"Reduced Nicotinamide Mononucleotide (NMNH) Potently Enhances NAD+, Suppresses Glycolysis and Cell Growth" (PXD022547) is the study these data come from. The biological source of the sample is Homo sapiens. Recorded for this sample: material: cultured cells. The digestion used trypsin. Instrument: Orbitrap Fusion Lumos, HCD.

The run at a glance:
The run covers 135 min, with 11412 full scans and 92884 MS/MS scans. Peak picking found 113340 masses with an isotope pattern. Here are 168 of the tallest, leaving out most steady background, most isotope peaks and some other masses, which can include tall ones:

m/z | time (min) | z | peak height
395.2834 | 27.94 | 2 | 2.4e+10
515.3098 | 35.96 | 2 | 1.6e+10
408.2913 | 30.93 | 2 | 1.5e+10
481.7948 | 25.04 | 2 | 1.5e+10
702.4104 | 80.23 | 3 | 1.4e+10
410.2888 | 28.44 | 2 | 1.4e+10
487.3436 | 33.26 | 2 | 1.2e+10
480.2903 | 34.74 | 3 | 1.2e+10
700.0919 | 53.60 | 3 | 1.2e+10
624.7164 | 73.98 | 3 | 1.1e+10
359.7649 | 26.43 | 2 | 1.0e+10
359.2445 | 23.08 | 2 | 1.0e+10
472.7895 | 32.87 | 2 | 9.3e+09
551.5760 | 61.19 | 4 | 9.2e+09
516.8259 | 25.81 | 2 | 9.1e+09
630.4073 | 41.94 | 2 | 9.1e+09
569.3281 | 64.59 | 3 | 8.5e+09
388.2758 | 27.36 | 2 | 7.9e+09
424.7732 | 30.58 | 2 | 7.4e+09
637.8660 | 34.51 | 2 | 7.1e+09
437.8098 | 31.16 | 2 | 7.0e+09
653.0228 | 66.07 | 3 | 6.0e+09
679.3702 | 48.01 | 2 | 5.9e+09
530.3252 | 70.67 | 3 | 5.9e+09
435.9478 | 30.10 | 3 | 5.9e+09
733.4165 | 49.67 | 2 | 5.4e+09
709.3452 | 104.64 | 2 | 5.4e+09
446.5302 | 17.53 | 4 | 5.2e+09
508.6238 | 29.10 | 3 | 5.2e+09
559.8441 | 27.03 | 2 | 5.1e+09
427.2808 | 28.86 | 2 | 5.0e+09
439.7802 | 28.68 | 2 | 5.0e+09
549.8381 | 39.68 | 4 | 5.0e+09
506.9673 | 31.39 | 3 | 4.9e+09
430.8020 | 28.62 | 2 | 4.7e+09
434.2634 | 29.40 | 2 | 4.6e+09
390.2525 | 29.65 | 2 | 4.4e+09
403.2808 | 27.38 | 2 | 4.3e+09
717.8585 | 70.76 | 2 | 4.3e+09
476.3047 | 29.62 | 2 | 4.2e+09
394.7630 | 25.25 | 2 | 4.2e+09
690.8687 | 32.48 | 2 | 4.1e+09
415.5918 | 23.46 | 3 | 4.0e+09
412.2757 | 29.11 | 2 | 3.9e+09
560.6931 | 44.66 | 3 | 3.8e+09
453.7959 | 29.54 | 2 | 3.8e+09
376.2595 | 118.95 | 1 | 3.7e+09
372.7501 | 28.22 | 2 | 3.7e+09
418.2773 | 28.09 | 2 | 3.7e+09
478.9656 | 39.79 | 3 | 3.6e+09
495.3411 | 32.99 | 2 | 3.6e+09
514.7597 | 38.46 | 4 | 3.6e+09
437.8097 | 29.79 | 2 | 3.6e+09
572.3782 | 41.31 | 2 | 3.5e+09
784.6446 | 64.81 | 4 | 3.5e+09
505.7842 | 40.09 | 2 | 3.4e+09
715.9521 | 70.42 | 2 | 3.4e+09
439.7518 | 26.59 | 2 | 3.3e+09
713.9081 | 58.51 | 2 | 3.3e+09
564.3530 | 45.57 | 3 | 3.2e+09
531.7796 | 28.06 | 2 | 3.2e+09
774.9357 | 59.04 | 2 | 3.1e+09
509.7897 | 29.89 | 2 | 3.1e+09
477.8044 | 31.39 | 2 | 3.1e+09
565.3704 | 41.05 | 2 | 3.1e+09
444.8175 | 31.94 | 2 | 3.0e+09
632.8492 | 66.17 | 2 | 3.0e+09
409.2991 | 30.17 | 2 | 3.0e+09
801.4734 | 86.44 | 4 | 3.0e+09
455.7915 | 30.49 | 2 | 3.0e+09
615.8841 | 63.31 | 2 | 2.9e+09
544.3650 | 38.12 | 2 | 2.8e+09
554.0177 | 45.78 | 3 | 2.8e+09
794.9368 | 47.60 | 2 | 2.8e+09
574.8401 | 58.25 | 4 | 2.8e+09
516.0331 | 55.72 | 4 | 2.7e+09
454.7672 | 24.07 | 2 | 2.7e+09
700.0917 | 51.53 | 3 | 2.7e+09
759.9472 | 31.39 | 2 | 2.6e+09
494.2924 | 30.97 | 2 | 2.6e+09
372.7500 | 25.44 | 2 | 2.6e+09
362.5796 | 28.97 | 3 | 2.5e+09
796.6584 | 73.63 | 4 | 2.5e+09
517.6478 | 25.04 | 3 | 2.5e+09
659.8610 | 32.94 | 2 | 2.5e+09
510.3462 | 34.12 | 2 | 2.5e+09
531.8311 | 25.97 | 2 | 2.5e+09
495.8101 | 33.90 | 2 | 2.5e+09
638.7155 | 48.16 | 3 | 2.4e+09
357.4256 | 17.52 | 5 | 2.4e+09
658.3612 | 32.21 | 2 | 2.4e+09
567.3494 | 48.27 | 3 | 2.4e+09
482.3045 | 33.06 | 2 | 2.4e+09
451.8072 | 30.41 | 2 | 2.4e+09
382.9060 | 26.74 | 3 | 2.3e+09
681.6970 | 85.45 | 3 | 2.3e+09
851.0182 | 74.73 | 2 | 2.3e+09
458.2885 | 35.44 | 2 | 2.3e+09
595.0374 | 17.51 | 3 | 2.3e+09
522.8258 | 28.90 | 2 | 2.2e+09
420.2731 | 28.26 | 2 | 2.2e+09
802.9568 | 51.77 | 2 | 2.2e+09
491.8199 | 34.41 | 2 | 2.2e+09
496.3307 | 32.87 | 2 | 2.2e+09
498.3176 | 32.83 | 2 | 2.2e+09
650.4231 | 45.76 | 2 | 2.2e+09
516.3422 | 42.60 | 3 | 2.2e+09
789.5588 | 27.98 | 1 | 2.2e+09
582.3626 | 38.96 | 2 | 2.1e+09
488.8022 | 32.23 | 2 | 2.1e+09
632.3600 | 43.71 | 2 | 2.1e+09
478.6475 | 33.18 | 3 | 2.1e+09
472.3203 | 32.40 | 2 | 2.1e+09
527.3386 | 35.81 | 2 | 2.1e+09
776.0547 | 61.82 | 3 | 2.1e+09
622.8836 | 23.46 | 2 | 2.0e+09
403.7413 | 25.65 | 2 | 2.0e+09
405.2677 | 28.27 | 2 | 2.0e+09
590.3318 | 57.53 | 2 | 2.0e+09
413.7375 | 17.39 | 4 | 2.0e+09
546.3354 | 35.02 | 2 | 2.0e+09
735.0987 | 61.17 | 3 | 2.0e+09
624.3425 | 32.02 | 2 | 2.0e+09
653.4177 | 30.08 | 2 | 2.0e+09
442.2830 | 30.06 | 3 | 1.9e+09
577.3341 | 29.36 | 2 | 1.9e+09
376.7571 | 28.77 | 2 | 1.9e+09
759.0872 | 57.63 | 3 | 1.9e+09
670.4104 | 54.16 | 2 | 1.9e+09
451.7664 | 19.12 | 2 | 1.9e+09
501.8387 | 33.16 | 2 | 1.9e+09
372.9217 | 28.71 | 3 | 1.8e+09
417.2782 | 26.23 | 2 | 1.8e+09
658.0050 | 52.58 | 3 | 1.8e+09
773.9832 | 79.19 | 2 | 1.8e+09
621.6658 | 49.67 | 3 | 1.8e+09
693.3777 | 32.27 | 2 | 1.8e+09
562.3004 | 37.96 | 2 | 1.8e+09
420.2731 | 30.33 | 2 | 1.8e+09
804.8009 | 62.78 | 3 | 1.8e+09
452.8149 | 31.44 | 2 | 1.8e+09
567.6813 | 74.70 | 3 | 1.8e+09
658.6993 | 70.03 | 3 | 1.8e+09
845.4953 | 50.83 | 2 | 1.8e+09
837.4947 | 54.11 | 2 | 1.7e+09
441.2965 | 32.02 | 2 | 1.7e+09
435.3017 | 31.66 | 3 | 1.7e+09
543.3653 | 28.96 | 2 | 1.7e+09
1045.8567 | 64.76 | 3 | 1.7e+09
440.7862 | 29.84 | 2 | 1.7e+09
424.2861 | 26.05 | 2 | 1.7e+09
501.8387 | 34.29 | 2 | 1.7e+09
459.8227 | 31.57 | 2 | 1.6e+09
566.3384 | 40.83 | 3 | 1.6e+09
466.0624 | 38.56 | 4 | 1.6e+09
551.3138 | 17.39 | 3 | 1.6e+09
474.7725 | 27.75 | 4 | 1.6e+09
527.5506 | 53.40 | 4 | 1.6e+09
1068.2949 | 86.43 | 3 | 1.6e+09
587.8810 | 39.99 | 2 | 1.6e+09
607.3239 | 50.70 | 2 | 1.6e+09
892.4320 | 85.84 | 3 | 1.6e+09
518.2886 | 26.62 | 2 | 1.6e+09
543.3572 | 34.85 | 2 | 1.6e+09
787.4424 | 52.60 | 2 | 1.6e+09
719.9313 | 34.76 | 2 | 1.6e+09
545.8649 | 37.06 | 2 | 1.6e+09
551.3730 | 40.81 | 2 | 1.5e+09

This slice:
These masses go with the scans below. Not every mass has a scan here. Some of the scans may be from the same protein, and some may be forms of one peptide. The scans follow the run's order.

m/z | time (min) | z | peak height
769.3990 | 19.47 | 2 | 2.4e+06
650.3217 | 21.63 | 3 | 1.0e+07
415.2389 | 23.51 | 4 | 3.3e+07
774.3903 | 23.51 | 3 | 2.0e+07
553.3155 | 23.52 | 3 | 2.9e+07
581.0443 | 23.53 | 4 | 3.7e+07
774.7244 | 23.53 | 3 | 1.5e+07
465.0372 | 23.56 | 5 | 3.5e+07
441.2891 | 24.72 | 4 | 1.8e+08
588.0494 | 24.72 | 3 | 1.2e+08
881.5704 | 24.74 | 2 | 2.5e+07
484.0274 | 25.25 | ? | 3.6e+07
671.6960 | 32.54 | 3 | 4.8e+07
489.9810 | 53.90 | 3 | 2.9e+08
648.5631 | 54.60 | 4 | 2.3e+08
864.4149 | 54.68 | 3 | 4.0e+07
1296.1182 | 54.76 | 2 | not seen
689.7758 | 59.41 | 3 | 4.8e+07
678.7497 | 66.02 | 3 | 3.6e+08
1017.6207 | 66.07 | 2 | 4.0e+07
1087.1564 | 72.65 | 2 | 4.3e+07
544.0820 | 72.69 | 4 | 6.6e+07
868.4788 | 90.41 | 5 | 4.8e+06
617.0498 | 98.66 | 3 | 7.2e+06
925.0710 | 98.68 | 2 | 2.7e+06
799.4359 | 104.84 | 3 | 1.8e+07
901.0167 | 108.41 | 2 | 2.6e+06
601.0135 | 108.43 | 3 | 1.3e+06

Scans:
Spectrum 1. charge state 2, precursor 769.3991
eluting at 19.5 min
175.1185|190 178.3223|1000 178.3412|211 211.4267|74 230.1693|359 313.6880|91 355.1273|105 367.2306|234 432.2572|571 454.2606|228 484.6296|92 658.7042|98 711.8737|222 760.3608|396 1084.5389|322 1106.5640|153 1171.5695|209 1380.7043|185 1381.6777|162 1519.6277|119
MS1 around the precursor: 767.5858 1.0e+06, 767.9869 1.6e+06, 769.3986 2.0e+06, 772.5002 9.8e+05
Assignment: (tmt)-HSPQQPSN(deam)GSLR
Chance of being right: 0.80
Runners-up: other, 0.20
From: Tight junction protein 1 (TJP1, Q07157), if the peptide is right
Assignments:
y1 +R 175.1185
y4 +GSL 432.2572
y10 1084.5389
y11 +S 1171.5695
b1 +(tmt)-H 367.2306
b2 +S 454.2606
whole tag 230.1693

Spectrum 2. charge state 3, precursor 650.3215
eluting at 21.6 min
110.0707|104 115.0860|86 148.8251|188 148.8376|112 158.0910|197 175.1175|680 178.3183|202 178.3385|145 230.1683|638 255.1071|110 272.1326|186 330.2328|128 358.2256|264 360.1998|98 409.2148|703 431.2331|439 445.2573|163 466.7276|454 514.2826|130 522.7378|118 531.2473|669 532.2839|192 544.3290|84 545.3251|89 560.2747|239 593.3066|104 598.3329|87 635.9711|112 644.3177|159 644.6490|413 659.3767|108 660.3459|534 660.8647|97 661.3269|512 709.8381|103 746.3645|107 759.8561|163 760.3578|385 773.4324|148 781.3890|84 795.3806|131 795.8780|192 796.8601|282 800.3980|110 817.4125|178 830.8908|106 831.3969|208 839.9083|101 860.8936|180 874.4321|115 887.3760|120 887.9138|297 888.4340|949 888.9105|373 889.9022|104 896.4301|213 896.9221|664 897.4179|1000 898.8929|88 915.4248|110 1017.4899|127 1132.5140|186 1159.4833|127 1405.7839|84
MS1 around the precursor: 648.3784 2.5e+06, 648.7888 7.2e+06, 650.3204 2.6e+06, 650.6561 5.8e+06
Assignment: (tmt)-QSSQLDEDRTEAANR
Chance of being right: 0.99
From: Serine-protein kinase ATM (ATM, Q13315)
Assignments:
y1 +R 175.1175
y3 +AN 360.1998
y4 +A 431.2331
y5 +E 560.2747
y6 +T 661.3269
y7 +R 817.4125
y7++ 409.2148
y8++ +D 466.7276
y9++ +E 531.2473
b1 +(tmt)-Q 358.2256
b2 +S 445.2573
b3 +S 532.2839
b4 +Q 660.3459
b5 +L 773.4324
b7 +DE 1017.4899
b8 +D 1132.5140
b11++ +RTE 759.8561
b12++ +A 795.3806
b13++ +A 830.8908
b14++ +N 887.9138
y1-NH3 158.0910
y2-NH3 272.1326
y7-NH3 800.3980
y8-NH3 915.4248
y9-NH3++ 522.7378
y10-NH3 1159.4833
b3-H2O 514.2826
a1 330.2328
precursor-H2O+++ 644.3177
precursor-NH3+++ 644.6490
whole tag 230.1683
b12++ isotope 795.8780
b13++ isotope 831.3969

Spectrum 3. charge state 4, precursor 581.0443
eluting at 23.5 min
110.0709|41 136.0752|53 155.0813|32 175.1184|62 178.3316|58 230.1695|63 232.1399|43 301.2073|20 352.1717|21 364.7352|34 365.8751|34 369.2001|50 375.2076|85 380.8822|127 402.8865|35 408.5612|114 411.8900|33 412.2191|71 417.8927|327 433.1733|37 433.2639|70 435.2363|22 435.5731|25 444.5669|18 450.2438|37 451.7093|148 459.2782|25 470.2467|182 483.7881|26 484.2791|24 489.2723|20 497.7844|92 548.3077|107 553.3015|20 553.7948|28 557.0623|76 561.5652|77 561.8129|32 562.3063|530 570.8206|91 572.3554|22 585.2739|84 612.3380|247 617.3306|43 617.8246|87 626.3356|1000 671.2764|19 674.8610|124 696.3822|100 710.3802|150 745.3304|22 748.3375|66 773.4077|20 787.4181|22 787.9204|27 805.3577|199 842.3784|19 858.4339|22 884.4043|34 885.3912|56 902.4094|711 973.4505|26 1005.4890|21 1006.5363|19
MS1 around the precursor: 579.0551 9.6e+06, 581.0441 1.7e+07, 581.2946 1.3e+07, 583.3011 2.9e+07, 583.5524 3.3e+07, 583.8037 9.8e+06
Assignment: (tmt)-ASALRHEEQPAPGYDTHGR
Chance of being right: 0.99
From: Tight junction protein 1 (TJP1, Q07157)
Assignments:
y1 +R 175.1184
y2 +G 232.1399
y3 +H 369.2001
y4 +T 470.2467
y5 +D 585.2739
y6 +Y 748.3375
y7 +G 805.3577
y8 +P 902.4094
y8++ 451.7093
y9 +A 973.4505
b1 +(tmt)-A 301.2073
b3 +SA 459.2782
b4 +L 572.3554
b5++ +R 364.7352
b6++ +H 433.2639
b7++ +E 497.7844
b8++ +E 562.3063
b8+++ 375.2076
b9++ +Q 626.3356
b9+++ 417.8927
b10++ +P 674.8610
b10+++ 450.2438
b11++ +A 710.3802
b13++ +PG 787.4181
y3-NH3 352.1717
y8-H2O 884.4043
y8-NH3 885.3912
b7-NH3++ 489.2723
b8-H2O++ 553.3015
b8-NH3++ 553.7948
b9-H2O++ 617.3306
b9-NH3++ 617.8246
int(PG) 155.0813
int(PGYD) 433.1733
int(PGYDTH) 671.2764
immonium H 110.0709
immonium Y 136.0752
whole tag 230.1695
b13++ isotope 787.9204

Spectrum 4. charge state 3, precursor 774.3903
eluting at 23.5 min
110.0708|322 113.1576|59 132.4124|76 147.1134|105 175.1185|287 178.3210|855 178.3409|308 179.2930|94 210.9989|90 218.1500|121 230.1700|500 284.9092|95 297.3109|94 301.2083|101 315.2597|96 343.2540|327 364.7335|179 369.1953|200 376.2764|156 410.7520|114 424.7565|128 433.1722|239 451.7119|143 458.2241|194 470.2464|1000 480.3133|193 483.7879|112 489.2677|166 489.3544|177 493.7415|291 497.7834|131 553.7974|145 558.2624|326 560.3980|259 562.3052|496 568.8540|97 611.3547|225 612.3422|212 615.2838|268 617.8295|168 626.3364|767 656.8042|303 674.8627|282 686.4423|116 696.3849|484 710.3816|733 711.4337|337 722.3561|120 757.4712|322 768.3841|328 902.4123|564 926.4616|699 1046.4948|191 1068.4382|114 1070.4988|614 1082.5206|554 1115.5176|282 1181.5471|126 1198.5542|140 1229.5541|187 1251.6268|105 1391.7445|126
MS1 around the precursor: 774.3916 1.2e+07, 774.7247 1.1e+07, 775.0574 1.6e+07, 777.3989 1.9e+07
Same neutral mass as scan 3, at another charge and at about the same time. Shared peaks include scan 3's b9++, b10++, b11++, y1, y3, y4, y8 and y8++.
Assignment: (tmt)-ASALRHEEQPAPGYDTHGR
Chance of being right: 0.99
From: Tight junction protein 1 (TJP1, Q07157)
Assignments:
y1 +R 175.1185
y3 +HG 369.1953
y4 +T 470.2464
y8 902.4123
y8++ 451.7119
y10 +PA 1070.4988
y11 +Q 1198.5542
b1 +(tmt)-A 301.2083
b5++ 364.7335
b7++ +HE 497.7834
b8++ +E 562.3052
b9++ +Q 626.3364
b10++ +P 674.8627
b11++ +A 710.3816
b15++ 926.4616
y11-NH3 1181.5471
b5-NH3 711.4337
b6-NH3++ 424.7565
b7-NH3++ 489.2677
b8-NH3++ 553.7974
b9-NH3++ 617.8295
precursor-H2O+++ 768.3841
int(PGYD) 433.1722
immonium H 110.0708
whole tag 230.1700

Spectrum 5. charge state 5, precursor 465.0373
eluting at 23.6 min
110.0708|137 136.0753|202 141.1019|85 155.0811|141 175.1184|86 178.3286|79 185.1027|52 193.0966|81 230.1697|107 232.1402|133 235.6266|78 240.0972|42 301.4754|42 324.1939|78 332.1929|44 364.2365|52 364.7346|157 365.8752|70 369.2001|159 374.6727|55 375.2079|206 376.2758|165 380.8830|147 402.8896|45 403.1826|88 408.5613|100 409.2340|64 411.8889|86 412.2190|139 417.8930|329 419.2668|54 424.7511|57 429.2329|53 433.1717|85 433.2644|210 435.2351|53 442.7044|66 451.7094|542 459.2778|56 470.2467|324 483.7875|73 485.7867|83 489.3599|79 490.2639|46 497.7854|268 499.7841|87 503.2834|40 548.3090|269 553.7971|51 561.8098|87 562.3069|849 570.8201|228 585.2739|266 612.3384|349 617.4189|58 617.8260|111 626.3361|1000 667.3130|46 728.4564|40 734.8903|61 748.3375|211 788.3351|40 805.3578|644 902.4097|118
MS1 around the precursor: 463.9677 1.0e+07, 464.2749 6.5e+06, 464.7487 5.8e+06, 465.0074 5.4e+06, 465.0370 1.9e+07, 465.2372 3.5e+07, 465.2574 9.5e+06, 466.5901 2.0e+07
The same neutral mass as scan 4, in a different charge state and at about the same time. The peaks in common include scan 4's b7++, b8++, b9++, y1, y3, y4, y8 and y8++.
Assignment: (tmt)-ASALRHEEQPAPGYDTHGR
Chance of being right: 0.99
From: Tight junction protein 1 (TJP1, Q07157)
Assignments:
y1 +R 175.1184
y2 +G 232.1402
y3 +H 369.2001
y3++ 185.1027
y4 +T 470.2467
y4++ 235.6266
y5 +D 585.2739
y6 +Y 748.3375
y6++ 374.6727
y7 +G 805.3578
y7++ 403.1826
y8 +P 902.4097
y8++ 451.7094
y8+++ 301.4754
b3 +(tmt)-ASA 459.2778
b5 +LR 728.4564
b5++ 364.7346
b6++ +H 433.2644
b7++ +E 497.7854
b7+++ 332.1929
b8++ +E 562.3069
b8+++ 375.2079
b9++ +Q 626.3361
b9+++ 417.8930
y7-NH3 788.3351
y8-H2O++ 442.7044
b6-NH3++ 424.7511
b8-NH3++ 553.7971
b9-NH3++ 617.8260
int(PG) 155.0811
int(PGYD) 433.1717
immonium H 110.0708
immonium Y 136.0753
whole tag 230.1697

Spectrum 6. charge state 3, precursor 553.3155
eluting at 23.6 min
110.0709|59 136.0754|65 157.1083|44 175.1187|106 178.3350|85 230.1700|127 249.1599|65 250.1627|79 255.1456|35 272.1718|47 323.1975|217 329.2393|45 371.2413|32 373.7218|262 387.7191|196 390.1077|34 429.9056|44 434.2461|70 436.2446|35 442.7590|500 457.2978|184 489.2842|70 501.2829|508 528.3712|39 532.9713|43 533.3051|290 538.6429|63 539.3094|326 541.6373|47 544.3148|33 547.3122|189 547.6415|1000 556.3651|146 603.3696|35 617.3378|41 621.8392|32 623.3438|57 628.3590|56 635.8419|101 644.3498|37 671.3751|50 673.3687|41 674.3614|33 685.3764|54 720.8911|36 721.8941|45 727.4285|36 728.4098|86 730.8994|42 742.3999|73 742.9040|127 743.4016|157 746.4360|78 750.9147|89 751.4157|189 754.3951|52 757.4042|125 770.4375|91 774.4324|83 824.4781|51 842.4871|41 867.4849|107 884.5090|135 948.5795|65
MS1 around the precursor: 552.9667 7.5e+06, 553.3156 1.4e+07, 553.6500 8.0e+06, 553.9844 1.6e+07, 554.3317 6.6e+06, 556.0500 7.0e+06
Assignment: (tmt)-SATREPPYRVPR
Chance of being right: 0.99
From: Matrin-3 (MATR3, P43243)
Assignments:
y1 +R 175.1187
y2 +P 272.1718
y3 +V 371.2413
y7 884.5090
y7++ 442.7590
y11++ 671.3751
b3 +(tmt)-SAT 489.2842
b4++ +R 323.1975
b5 +E 774.4324
b5++ 387.7191
b6++ +P 436.2446
b9++ +PYR 644.3498
y1-H2O 157.1083
y2-NH3 255.1456
y5-NH3 673.3687
y6-NH3 770.4375
y7-NH3 867.4849
y7-NH3++ 434.2461
b4-NH3 628.3590
b5-NH3 757.4042
b10-NH3++ 685.3764
a5 746.4360
precursor-H2O+++ 547.3122
precursor-NH3+++ 547.6415
immonium Y 136.0754
whole tag 230.1700

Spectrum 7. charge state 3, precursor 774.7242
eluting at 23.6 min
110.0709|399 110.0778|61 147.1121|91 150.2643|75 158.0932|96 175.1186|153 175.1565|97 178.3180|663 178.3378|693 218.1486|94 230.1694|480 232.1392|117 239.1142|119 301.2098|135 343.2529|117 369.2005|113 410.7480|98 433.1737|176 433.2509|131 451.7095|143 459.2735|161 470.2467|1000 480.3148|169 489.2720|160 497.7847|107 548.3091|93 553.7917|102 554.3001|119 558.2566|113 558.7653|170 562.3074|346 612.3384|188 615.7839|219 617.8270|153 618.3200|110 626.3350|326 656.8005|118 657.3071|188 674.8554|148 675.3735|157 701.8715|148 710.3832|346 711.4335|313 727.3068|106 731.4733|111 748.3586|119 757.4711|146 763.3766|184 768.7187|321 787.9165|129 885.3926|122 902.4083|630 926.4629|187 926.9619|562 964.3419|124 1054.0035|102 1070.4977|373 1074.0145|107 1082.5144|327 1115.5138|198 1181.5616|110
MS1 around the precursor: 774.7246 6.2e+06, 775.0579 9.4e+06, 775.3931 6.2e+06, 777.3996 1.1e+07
Assignment: (tmt)-ASALRHEEQPAPGYDTHGR at M+1
Chance of being right: 0.99
From: Tight junction protein 1 (TJP1, Q07157)
Assignments:
y1 +R 175.1186
y2 +G 232.1392
y3 +H 369.2005
y4 +T 470.2467
y8 902.4083
y8++ 451.7095
y10 +PA 1070.4977
b1 +(tmt)-A 301.2098
b3 +SA 459.2735
b7++ 497.7847
b8++ +E 562.3074
b9++ +Q 626.3350
b10++ +P 674.8554
b11++ +A 710.3832
b15++ 926.4629
b18++ +THG 1074.0145
y1-NH3 158.0932
y8-NH3 885.3926
b5-NH3 711.4335
b7-NH3++ 489.2720
b8-NH3++ 553.7917
b9-NH3++ 617.8270
b11-NH3++ 701.8715
precursor-NH3+++ 768.7187
int(TH) 239.1142
int(PGYD) 433.1737
immonium H 110.0709
whole tag 230.1694
b15++ isotope 926.9619

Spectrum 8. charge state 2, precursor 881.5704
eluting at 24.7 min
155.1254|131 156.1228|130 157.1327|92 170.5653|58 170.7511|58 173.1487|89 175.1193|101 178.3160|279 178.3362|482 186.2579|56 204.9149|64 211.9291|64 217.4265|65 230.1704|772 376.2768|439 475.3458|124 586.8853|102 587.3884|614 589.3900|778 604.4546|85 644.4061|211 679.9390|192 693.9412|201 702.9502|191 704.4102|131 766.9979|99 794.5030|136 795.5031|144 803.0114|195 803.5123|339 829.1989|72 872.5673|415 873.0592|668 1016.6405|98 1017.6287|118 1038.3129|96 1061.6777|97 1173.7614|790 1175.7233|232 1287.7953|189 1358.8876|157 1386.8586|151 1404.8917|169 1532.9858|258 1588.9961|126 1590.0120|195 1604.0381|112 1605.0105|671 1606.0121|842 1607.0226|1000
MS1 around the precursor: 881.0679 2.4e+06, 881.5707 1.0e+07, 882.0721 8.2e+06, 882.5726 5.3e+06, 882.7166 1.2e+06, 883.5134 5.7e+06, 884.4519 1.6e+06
Assignment: (tmt)-K(tmt)NK(tmt)DNVK(tmt)
Chance of being right: 0.99
From: Large ribosomal subunit protein eL38 (RPL38, P63173)
Assignments:
y1 +K(tmt) 376.2768
y2 +V 475.3458
y3 +N 589.3900
y4 +D 704.4102
y5 +K(tmt) 1061.6777
y6 +N 1175.7233
b4 1173.7614
b4++ 587.3884
b5 +N 1287.7953
b5++ 644.4061
b6++ +V 693.9412
precursor-H2O++ 872.5673
precursor-NH3++ 873.0592
whole tag 230.1704

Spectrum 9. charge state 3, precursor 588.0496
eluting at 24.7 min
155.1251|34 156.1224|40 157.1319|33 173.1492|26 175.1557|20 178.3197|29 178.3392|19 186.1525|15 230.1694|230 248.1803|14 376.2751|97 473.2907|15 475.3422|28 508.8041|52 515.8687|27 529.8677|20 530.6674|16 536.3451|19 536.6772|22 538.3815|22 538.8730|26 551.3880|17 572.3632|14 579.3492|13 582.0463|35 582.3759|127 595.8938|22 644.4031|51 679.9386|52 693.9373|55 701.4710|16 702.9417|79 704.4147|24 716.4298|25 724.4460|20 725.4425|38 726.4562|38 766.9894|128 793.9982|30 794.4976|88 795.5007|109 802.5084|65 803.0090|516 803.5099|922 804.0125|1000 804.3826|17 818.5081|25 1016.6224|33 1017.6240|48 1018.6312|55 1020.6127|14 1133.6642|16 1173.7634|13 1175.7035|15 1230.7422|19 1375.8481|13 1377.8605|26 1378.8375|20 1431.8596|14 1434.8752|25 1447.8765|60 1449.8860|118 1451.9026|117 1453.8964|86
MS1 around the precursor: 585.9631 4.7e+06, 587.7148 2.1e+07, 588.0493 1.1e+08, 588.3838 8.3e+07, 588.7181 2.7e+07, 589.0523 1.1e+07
The same neutral mass as scan 8, in a different charge state and at about the same time. The peaks in common include that scan's b4, b5++, b6++, y1, y2 and y4.
Assignment: (tmt)-K(tmt)NK(tmt)DNVK(tmt)
Chance of being right: 0.90
From: Large ribosomal subunit protein eL38 (RPL38, P63173)
Assignments:
y1 +K(tmt) 376.2751
y2 +V 475.3422
y4 +DN 704.4147
b2 +(tmt)-K(tmt)N 701.4710
b3++ +K(tmt) 529.8677
b4 +D 1173.7634
b5++ +N 644.4031
b6++ +V 693.9373
y3-NH3 572.3632
precursor-H2O+++ 582.0463
precursor-NH3+++ 582.3759
whole tag 230.1694

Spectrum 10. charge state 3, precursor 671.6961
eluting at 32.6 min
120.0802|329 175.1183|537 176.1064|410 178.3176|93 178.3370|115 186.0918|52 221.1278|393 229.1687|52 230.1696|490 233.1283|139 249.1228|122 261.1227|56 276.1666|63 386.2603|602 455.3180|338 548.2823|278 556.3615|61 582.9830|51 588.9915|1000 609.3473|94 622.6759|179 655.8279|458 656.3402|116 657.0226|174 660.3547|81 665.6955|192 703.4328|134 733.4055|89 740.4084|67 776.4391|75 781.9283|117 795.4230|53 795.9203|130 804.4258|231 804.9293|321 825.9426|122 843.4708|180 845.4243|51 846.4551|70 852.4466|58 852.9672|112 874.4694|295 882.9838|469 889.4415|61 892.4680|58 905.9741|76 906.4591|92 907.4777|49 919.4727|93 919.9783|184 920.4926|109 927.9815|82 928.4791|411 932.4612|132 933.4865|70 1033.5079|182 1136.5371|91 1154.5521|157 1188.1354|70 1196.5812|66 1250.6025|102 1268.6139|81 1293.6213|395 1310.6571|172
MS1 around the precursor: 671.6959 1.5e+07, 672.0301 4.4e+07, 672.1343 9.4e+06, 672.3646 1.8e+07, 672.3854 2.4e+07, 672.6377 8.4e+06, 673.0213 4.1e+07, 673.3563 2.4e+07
Assignment: FTPK(tmt)PYTSSARPFER
Chance of being right: 0.75
Runners-up: other, 0.25
From: Tight junction protein 1 (TJP1, Q07157), if the peptide is right
Assignments:
y1 +R 175.1183
y4 +PFE 548.2823
y11 1310.6571
y11++ 655.8279
y13++ +PK(tmt) 882.9838
y13+++ 588.9915
y14+++ +T 622.6759
b2 +FT 249.1228
b4 +PK(tmt) 703.4328
b11++ 733.4055
b12++ +P 781.9283
b14++ +FE 919.9783
y7-NH3 845.4243
y8-NH3 932.4612
y9-NH3 1033.5079
y11-NH3 1293.6213
y12-NH3++ 825.9426
y13-NH3++ 874.4694
b13-H2O++ 846.4551
a2 221.1278
precursor-H2O+++ 665.6955
int(PY-CO) 233.1283
int(PY) 261.1227
int(PK(tmt)) 455.3180
int(TPK(tmt)) 556.3615
immonium F 120.0802
whole tag 230.1696

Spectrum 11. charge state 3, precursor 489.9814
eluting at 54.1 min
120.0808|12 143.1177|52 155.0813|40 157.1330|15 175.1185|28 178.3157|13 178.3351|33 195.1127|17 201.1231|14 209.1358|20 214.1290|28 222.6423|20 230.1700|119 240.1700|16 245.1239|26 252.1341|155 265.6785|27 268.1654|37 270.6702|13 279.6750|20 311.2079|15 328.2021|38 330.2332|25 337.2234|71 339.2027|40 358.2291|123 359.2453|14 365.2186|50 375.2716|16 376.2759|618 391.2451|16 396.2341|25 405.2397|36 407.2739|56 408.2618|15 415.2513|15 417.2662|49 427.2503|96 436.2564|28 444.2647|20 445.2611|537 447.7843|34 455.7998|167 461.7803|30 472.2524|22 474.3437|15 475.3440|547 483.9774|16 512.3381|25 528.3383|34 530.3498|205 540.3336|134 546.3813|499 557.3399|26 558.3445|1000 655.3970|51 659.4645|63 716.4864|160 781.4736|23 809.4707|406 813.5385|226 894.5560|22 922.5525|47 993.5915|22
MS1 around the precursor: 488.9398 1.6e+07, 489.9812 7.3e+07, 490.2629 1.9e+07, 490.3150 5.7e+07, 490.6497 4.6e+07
Assignment: (tmt)-QSLPPGLAVK(tmt)
Chance of being right: 0.99
From: Large ribosomal subunit protein eL38 (RPL38, P63173)
Assignments:
y1 +K(tmt) 376.2759
y2 +V 475.3440
y3 +A 546.3813
y4 +L 659.4645
y4++ 330.2332
y5 +G 716.4864
y6 +P 813.5385
y6++ 407.2739
y7++ +P 455.7998
y8++ +L 512.3381
b1 +(tmt)-Q 358.2291
b2 +S 445.2611
b3 +L 558.3445
b4 +P 655.3970
b6 +PG 809.4707
b7 +L 922.5525
b8 +A 993.5915
y1-NH3 359.2453
b2-H2O 427.2503
b3-H2O 540.3336
a2 417.2662
a3 530.3498
a6 781.4736
a7 894.5560
precursor-H2O+++ 483.9774
int(PG) 155.0813
int(PP) 195.1127
int(SL) 201.1231
int(PPG) 252.1341
int(PGL) 268.1654
int(PGLA) 339.2027
int(LPPG) 365.2186
int(PPGLA) 436.2564
whole tag 230.1700

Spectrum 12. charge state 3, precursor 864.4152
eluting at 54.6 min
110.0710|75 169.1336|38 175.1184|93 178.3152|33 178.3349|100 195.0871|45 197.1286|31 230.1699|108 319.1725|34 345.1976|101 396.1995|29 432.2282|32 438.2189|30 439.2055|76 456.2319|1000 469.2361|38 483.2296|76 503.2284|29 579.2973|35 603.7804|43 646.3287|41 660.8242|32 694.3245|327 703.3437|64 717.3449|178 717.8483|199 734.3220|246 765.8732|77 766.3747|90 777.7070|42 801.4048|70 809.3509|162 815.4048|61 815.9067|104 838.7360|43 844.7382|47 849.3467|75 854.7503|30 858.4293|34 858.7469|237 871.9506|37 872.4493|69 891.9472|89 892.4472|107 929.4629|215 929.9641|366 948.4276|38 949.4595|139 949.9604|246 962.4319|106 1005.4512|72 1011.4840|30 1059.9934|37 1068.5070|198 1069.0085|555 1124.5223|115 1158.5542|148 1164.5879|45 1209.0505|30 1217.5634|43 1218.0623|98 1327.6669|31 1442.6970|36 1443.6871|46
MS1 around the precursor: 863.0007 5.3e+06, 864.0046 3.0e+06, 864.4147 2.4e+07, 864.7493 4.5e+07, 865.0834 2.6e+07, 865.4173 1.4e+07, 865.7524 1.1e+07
Assignment: (tmt)-DSFDDRGPSLNPVLDYDHGSR
Chance of being right: 0.99
From: Matrin-3 (MATR3, P43243)
Assignments:
y1 +R 175.1184
y3 +GS 319.1725
y4 +H 456.2319
y6 +YD 734.3220
y7 +D 849.3467
y8 +L 962.4319
y10 +PV 1158.5542
y16++ 891.9472
y17++ +D 949.4595
b1 +(tmt)-D 345.1976
b2 +S 432.2282
b3 +F 579.2973
b4 +D 694.3245
b5 +D 809.3509
b6++ +R 483.2296
b9++ +GPS 603.7804
b11++ +LN 717.3449
b12++ +P 765.8732
b13++ +V 815.4048
b14++ +L 871.9506
b15++ +D 929.4629
b17++ +YD 1068.5070
y4-H2O 438.2189
y4-NH3 439.2055
b6-NH3 948.4276
b7-NH3 1005.4512
b7-NH3++ 503.2284
b17-NH3++ 1059.9934
precursor-NH3+++ 858.7469
int(PV-CO) 169.1336
int(HG) 195.0871
int(PV) 197.1286
immonium H 110.0710
whole tag 230.1699
b11++ isotope 717.8483
b12++ isotope 766.3747
b13++ isotope 815.9067
b14++ isotope 872.4493
y16++ isotope 892.4472
b15++ isotope 929.9641
y17++ isotope 949.9604

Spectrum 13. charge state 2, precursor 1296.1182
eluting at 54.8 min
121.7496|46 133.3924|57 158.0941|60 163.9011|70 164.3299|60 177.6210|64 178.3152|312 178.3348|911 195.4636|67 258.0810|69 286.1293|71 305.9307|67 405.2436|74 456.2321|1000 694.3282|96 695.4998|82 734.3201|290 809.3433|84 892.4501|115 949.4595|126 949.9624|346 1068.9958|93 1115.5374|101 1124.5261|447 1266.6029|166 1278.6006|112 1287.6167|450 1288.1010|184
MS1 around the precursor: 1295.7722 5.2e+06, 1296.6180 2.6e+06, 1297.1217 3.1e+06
The same neutral mass as scan 12, in a different charge state and at about the same time. Recurring here: scan 12's b4, b5, y4, y6 and y17++.
Assignment: (tmt)-DSFDDRGPSLNPVLDYDHGSR
Chance of being right: 0.60
Runners-up: other, 0.40
From: Matrin-3 (MATR3, P43243), if the peptide is right
Assignments:
y4 456.2321
y6 +YD 734.3201
y17++ 949.4595
b4 694.3282
b5 +D 809.3433
y1-NH3 158.0941
precursor-NH3++ 1287.6167

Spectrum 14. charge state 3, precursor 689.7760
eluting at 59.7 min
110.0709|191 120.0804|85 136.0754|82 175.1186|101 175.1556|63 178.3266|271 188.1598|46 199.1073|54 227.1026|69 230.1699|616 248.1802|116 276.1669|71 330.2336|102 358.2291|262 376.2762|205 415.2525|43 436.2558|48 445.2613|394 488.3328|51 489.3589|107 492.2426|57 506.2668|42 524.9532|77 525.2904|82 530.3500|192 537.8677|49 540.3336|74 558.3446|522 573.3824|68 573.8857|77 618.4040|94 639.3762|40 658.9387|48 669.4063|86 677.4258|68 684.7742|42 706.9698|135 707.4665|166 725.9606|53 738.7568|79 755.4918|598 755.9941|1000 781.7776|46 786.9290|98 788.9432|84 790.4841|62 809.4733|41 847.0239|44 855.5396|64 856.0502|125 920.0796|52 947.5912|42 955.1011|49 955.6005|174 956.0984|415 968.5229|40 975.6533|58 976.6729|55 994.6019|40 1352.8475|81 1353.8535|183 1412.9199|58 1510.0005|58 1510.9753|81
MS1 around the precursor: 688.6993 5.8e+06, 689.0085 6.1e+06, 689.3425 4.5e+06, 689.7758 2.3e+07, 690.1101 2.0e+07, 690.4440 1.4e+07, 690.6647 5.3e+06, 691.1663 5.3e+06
Compared with scan 11, this peptide measures about 599.38 Da heavier. Recurring here: scan 11's b1, b2, b3, b6 and y1. Moved by the same mass, divided by the ion's charge: that scan's y6 to 1412.9199 (y9 here), y6++ to 706.9698 (y9++ here), y7++ to 755.4918 (y10++ here).
Assignment: (tmt)-QSLPPGLAVK(tmt)ELK(tmt)
Chance of being right: 0.99
From: Large ribosomal subunit protein eL38 (RPL38, P63173)
Assignments:
y1 +K(tmt) 376.2762
y2 +L 489.3589
y3 +E 618.4040
y4 +K(tmt) 975.6533
y4++ 488.3328
y5++ +V 537.8677
y6++ +A 573.3824
y9 +PGL 1412.9199
y9++ 706.9698
y10++ +P 755.4918
y12++ +SL 855.5396
b1 +(tmt)-Q 358.2291
b2 +S 445.2613
b3 +L 558.3446
b6 +PPG 809.4733
b3-H2O 540.3336
a1 330.2336
a3 530.3500
int(PPGLA) 436.2558
whole tag 230.1699
y6++ isotope 573.8857
y9++ isotope 707.4665
y10++ isotope 755.9941

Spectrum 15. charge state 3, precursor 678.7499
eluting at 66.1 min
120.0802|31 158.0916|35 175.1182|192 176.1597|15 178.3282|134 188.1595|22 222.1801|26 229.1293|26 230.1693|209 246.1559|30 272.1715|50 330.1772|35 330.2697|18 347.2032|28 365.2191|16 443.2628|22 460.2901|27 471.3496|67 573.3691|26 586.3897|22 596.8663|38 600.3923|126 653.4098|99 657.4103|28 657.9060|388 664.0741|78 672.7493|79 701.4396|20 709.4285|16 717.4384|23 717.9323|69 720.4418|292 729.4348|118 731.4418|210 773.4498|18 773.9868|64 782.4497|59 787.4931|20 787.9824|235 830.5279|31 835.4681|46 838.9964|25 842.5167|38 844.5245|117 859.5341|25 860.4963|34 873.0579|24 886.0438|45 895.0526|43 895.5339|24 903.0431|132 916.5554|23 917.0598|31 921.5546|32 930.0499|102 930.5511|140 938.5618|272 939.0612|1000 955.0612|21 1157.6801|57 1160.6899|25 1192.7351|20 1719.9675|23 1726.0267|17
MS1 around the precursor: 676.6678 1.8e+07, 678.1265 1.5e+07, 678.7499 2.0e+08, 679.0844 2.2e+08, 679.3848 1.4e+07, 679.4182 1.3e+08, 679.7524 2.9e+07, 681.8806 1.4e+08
Assignment: (tmt)-KIEEIK(tmt)DFLLTAR
Chance of being right: 0.55
Runners-up: K(tmt)IEEIK(tmt)DFLLTAR, 0.45
From: Large ribosomal subunit protein eL38 (RPL38, P63173)
Assignments (first sequence):
y1 +R 175.1182
y2 +A 246.1559
y3 +T 347.2032
y4 +L 460.2901
y5 +L 573.3691
y6 +F 720.4418
y7 +D 835.4681
y8 +K(tmt) 1192.7351
y8++ 596.8663
y9++ +I 653.4098
y10++ +E 717.9323
y11++ +E 782.4497
y12++ +I 838.9964
b2 +(tmt)-KI 471.3496
b3 +E 600.3923
b4 +E 729.4348
b4++ 365.2191
b5 +I 842.5167
b7++ +K(tmt)D 657.9060
b8++ +F 731.4418
b9++ +L 787.9824
b10++ +L 844.5245
b11++ +T 895.0526
y1-NH3 158.0916
y2-NH3 229.1293
y3-NH3 330.1772
y4-NH3 443.2628
y11-H2O++ 773.4498
b11-H2O++ 886.0438
b12-H2O++ 921.5546
a1 330.2697
a4 701.4396
precursor-H2O+++ 672.7493
immonium F 120.0802
whole tag 230.1693

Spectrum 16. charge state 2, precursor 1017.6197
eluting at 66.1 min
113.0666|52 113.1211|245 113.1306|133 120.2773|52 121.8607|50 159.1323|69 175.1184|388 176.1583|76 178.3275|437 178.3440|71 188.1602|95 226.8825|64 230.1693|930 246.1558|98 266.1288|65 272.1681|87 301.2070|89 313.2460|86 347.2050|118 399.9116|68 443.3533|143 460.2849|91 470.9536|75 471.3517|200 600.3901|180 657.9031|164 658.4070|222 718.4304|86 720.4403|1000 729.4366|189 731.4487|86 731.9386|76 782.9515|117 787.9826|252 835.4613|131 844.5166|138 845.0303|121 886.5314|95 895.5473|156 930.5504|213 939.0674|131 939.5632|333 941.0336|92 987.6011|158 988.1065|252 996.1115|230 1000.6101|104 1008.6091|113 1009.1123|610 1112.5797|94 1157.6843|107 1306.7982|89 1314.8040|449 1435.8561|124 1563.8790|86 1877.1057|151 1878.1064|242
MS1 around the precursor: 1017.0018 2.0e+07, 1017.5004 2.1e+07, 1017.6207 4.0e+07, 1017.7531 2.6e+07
Assignment: (tmt)-KIEEIK(tmt)DFLLTAR
Chance of being right: 0.50
Runners-up: K(tmt)IEEIK(tmt)DFLLTAR, 0.45
From: Large ribosomal subunit protein eL38 (RPL38, P63173)
Assignments (first sequence):
y1 +R 175.1184
y2 +A 246.1558
y3 +T 347.2050
y4 +L 460.2849
y6 +FL 720.4403
y7 +D 835.4613
y11 1563.8790
b2 +(tmt)-KI 471.3517
b3 +E 600.3901
b4 +E 729.4366
b7 +IK(tmt)D 1314.8040
b7++ 657.9031
b8++ +F 731.4487
b9++ +L 787.9826
b10++ +L 844.5166
b12++ +TA 930.5504
b11-NH3++ 886.5314
a2 443.3533
precursor-H2O++ 1008.6091
precursor-NH3++ 1009.1123
whole tag 230.1693
b7++ isotope 658.4070

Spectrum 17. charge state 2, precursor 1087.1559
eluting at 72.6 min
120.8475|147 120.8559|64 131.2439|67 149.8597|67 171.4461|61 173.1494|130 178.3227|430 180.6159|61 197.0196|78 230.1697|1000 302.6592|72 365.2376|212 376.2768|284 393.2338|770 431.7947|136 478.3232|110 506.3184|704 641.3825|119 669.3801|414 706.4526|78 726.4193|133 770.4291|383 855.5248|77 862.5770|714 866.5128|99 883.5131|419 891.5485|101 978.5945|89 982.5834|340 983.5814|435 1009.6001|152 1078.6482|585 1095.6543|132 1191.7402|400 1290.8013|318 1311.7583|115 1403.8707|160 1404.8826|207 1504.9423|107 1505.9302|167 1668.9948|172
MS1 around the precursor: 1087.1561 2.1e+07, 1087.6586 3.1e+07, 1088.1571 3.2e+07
Assignment: (tmt)-YLYTLVITDK(tmt)EK(tmt)
Chance of being right: 0.99
From: Large ribosomal subunit protein eL38 (RPL38, P63173)
Assignments:
y1 +K(tmt) 376.2768
y3 +K(tmt)E 862.5770
y5 +TD 1078.6482
y6 +I 1191.7402
y7 +V 1290.8013
y8 +L 1403.8707
y9 +T 1504.9423
b1 +(tmt)-Y 393.2338
b2 +L 506.3184
b3 +Y 669.3801
b4 +T 770.4291
b5 +L 883.5131
b6 +V 982.5834
b7 +I 1095.6543
b9 +TD 1311.7583
b10 +K(tmt) 1668.9948
a1 365.2376
a2 478.3232
a3 641.3825
whole tag 230.1697
y8 isotope 1404.8826

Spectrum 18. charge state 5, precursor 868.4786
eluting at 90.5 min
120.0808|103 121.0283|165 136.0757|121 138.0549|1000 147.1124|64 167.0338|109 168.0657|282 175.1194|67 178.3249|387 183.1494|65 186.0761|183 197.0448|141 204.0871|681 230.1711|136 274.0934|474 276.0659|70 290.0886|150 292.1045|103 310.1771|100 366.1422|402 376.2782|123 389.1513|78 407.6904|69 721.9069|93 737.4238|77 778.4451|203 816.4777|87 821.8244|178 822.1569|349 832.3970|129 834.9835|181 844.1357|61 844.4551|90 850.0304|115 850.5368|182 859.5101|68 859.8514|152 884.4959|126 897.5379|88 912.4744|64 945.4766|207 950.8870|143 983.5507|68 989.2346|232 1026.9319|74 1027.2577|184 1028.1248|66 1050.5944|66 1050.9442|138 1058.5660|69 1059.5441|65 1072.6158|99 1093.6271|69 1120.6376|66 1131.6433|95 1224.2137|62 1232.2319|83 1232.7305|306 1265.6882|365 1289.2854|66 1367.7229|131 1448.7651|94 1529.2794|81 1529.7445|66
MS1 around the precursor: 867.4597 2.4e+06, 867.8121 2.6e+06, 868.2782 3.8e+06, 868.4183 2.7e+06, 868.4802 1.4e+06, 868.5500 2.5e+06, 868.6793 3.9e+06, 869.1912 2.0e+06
Assignment: none found

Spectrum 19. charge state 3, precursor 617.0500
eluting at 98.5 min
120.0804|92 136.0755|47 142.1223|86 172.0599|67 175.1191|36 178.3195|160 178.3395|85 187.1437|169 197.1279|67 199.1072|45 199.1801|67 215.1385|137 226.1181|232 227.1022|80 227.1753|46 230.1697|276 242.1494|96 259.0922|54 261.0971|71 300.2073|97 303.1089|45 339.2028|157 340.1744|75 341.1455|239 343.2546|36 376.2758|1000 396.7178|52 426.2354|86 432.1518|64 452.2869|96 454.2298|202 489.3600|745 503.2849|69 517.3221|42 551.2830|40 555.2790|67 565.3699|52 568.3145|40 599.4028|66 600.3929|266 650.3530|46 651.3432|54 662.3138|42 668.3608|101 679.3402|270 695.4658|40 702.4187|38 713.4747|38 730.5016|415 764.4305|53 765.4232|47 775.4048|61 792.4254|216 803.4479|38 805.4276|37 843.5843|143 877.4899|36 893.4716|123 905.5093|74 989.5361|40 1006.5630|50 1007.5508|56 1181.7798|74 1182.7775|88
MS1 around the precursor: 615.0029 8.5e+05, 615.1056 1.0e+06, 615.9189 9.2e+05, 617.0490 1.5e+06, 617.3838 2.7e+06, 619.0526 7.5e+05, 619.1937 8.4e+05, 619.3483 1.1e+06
Assignment: ITPENLPQILLQLK(tmt)
Chance of being right: 0.99
From: Matrin-3 (MATR3, P43243)
Assignments:
y1 +K(tmt) 376.2758
y2 +L 489.3600
y4 +LQ 730.5016
y5 +L 843.5843
y8 +PQI 1181.7798
b2 +IT 215.1385
b5 +PEN 555.2790
b6 +L 668.3608
b8 +PQ 893.4716
b9 +I 1006.5630
y3-H2O 599.4028
y3-NH3 600.3929
y4-NH3 713.4747
b2-H2O 197.1279
b6-H2O 650.3530
b9-NH3 989.5361
a2 187.1437
int(TP) 199.1072
int(IL-CO) 199.1801
int(PQ) 226.1181
int(PE) 227.1022
int(IL) 227.1753
int(QI) 242.1494
int(LPQ) 339.2028
int(PEN) 341.1455
int(LPQI) 452.2869
int(PENL) 454.2298
int(PENLP) 551.2830
int(PQILL) 565.3699
int(PENLPQ) 679.3402
whole tag 230.1697
y8 isotope 1182.7775

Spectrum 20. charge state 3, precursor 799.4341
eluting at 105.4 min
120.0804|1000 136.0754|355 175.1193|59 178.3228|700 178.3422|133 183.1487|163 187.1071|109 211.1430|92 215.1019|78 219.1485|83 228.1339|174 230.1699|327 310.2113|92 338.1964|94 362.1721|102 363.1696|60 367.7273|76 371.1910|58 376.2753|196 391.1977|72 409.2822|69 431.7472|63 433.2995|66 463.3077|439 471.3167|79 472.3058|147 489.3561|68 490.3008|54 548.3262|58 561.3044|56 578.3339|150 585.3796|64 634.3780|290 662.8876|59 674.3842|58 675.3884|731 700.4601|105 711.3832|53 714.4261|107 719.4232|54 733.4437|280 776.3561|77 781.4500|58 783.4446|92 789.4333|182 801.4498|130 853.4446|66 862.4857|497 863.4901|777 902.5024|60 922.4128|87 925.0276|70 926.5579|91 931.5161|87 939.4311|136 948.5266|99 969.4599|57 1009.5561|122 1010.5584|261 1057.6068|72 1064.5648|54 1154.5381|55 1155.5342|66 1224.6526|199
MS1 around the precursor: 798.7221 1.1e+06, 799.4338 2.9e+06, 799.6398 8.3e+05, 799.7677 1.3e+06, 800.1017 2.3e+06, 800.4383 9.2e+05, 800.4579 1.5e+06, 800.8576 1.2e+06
Assignment: LNYAQWYPIVVFLNPDSK(tmt)
Chance of being right: 0.99
From: Tight junction protein 1 (TJP1, Q07157)
Assignments:
y1 +K(tmt) 376.2753
y2 +S 463.3077
y3 +D 578.3339
y4 +P 675.3884
y4++ 338.1964
y5 +N 789.4333
b2 +LN 228.1339
b3 +Y 391.1977
b7 939.4311
y3-NH3 561.3044
b7-NH3 922.4128
int(PIV) 310.2113
int(PIVV) 409.2822
immonium F 120.0804
immonium Y 136.0754
whole tag 230.1699

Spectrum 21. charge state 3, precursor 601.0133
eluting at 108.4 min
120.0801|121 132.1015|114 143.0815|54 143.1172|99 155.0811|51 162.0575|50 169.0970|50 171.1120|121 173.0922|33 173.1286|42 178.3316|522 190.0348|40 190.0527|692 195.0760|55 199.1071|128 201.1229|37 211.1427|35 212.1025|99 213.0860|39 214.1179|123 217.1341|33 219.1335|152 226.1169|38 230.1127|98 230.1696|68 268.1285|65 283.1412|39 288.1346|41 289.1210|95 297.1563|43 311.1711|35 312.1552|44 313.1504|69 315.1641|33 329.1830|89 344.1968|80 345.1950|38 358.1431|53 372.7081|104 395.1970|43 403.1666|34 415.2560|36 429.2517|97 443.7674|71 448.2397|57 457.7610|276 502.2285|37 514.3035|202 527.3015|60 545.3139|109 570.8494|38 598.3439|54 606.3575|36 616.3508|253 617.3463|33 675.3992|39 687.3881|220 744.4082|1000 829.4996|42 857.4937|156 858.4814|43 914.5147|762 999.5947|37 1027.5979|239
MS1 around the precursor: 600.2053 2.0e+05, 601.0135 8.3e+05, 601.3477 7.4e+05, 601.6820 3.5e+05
Assignment: (tmt)-DLSAAGIGLLAAATQSL
Chance of being right: 0.99
From: Matrin-3 (MATR3, P43243)
Assignments:
y1 +L 132.1015
y2 +S 219.1335
y4 +TQ 448.2397
b1 +(tmt)-D 345.1950
b3 +LS 545.3139
b4 +A 616.3508
b5 +A 687.3881
b6 +G 744.4082
b7 +I 857.4937
b8 +G 914.5147
b9 +L 1027.5979
y2-H2O 201.1229
y3-H2O 329.1830
b3-H2O 527.3015
b4-H2O 598.3439
a7 829.4996
int(AA) 143.0815
int(GI-CO) 143.1172
int(AT-H2O) 155.0811
int(GI) 171.1120
int(AT) 173.0922
int(TQ-H2O) 212.1025
int(AAA) 214.1179
int(TQ) 230.1127
int(AAAT) 315.1641
whole tag 230.1696

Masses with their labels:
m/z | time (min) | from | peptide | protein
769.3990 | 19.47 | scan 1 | (tmt)-HSPQQPSN(deam)GSLR (uncertain) | TJP1, if the peptide is right
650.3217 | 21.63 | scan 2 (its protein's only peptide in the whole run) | (tmt)-QSSQLDEDRTEAANR | ATM (rests on one peptide)
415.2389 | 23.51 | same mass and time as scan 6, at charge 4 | (tmt)-SATREPPYRVPR | MATR3
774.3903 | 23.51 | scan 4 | (tmt)-ASALRHEEQPAPGYDTHGR | TJP1
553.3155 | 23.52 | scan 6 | (tmt)-SATREPPYRVPR | MATR3
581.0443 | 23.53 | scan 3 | (tmt)-ASALRHEEQPAPGYDTHGR | TJP1
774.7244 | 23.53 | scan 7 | (tmt)-ASALRHEEQPAPGYDTHGR at M+1 | TJP1
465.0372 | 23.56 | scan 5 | (tmt)-ASALRHEEQPAPGYDTHGR | TJP1
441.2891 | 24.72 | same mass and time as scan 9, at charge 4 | (tmt)-K(tmt)NK(tmt)DNVK(tmt) | RPL38
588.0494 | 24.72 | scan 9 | (tmt)-K(tmt)NK(tmt)DNVK(tmt) | RPL38
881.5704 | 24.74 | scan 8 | (tmt)-K(tmt)NK(tmt)DNVK(tmt) | RPL38
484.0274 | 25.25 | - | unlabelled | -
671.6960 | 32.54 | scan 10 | FTPK(tmt)PYTSSARPFER (uncertain) | TJP1, if the peptide is right
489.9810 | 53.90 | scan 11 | (tmt)-QSLPPGLAVK(tmt) | RPL38
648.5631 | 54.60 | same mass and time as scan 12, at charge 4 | (tmt)-DSFDDRGPSLNPVLDYDHGSR | MATR3
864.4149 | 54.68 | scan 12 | (tmt)-DSFDDRGPSLNPVLDYDHGSR | MATR3
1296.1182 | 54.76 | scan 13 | (tmt)-DSFDDRGPSLNPVLDYDHGSR (uncertain) | MATR3, if the peptide is right
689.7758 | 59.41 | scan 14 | (tmt)-QSLPPGLAVK(tmt)ELK(tmt) | RPL38
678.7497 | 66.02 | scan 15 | (tmt)-KIEEIK(tmt)DFLLTAR (site uncertain) | RPL38
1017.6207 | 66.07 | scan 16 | (tmt)-KIEEIK(tmt)DFLLTAR (site uncertain) | RPL38
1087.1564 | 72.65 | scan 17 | (tmt)-YLYTLVITDK(tmt)EK(tmt) | RPL38
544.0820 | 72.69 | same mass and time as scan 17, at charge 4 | (tmt)-YLYTLVITDK(tmt)EK(tmt) | RPL38
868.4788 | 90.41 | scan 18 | unlabelled | -
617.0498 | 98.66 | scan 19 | ITPENLPQILLQLK(tmt) | MATR3
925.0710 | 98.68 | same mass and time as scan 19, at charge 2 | ITPENLPQILLQLK(tmt) | MATR3
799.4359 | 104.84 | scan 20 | LNYAQWYPIVVFLNPDSK(tmt) | TJP1
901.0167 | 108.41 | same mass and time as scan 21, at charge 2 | (tmt)-DLSAAGIGLLAAATQSL | MATR3
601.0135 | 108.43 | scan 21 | (tmt)-DLSAAGIGLLAAATQSL | MATR3

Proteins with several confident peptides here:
- Scans 3, 4, 5, 7 and 20: 2 peptides of Tight junction protein 1 (TJP1, Q07157). These scans cover residues 716-733 and 1152-1170 of its 1748 residues. Scans 1 and 10 may belong here too.
- Scans 6, 12, 19 and 21: 4 peptides of Matrin-3 (MATR3, P43243). These scans cover residues 20-36, 133-146, 164-175 and 187-207 of its 847 residues. Scan 13 may belong here too.
- Scans 8, 9, 11, 14, 15, 16 and 17: 5 peptides of Large ribosomal subunit protein eL38 (RPL38, P63173). These scans cover residues 4-16, 27-33, 41-52 and 58-70 of its 70 residues.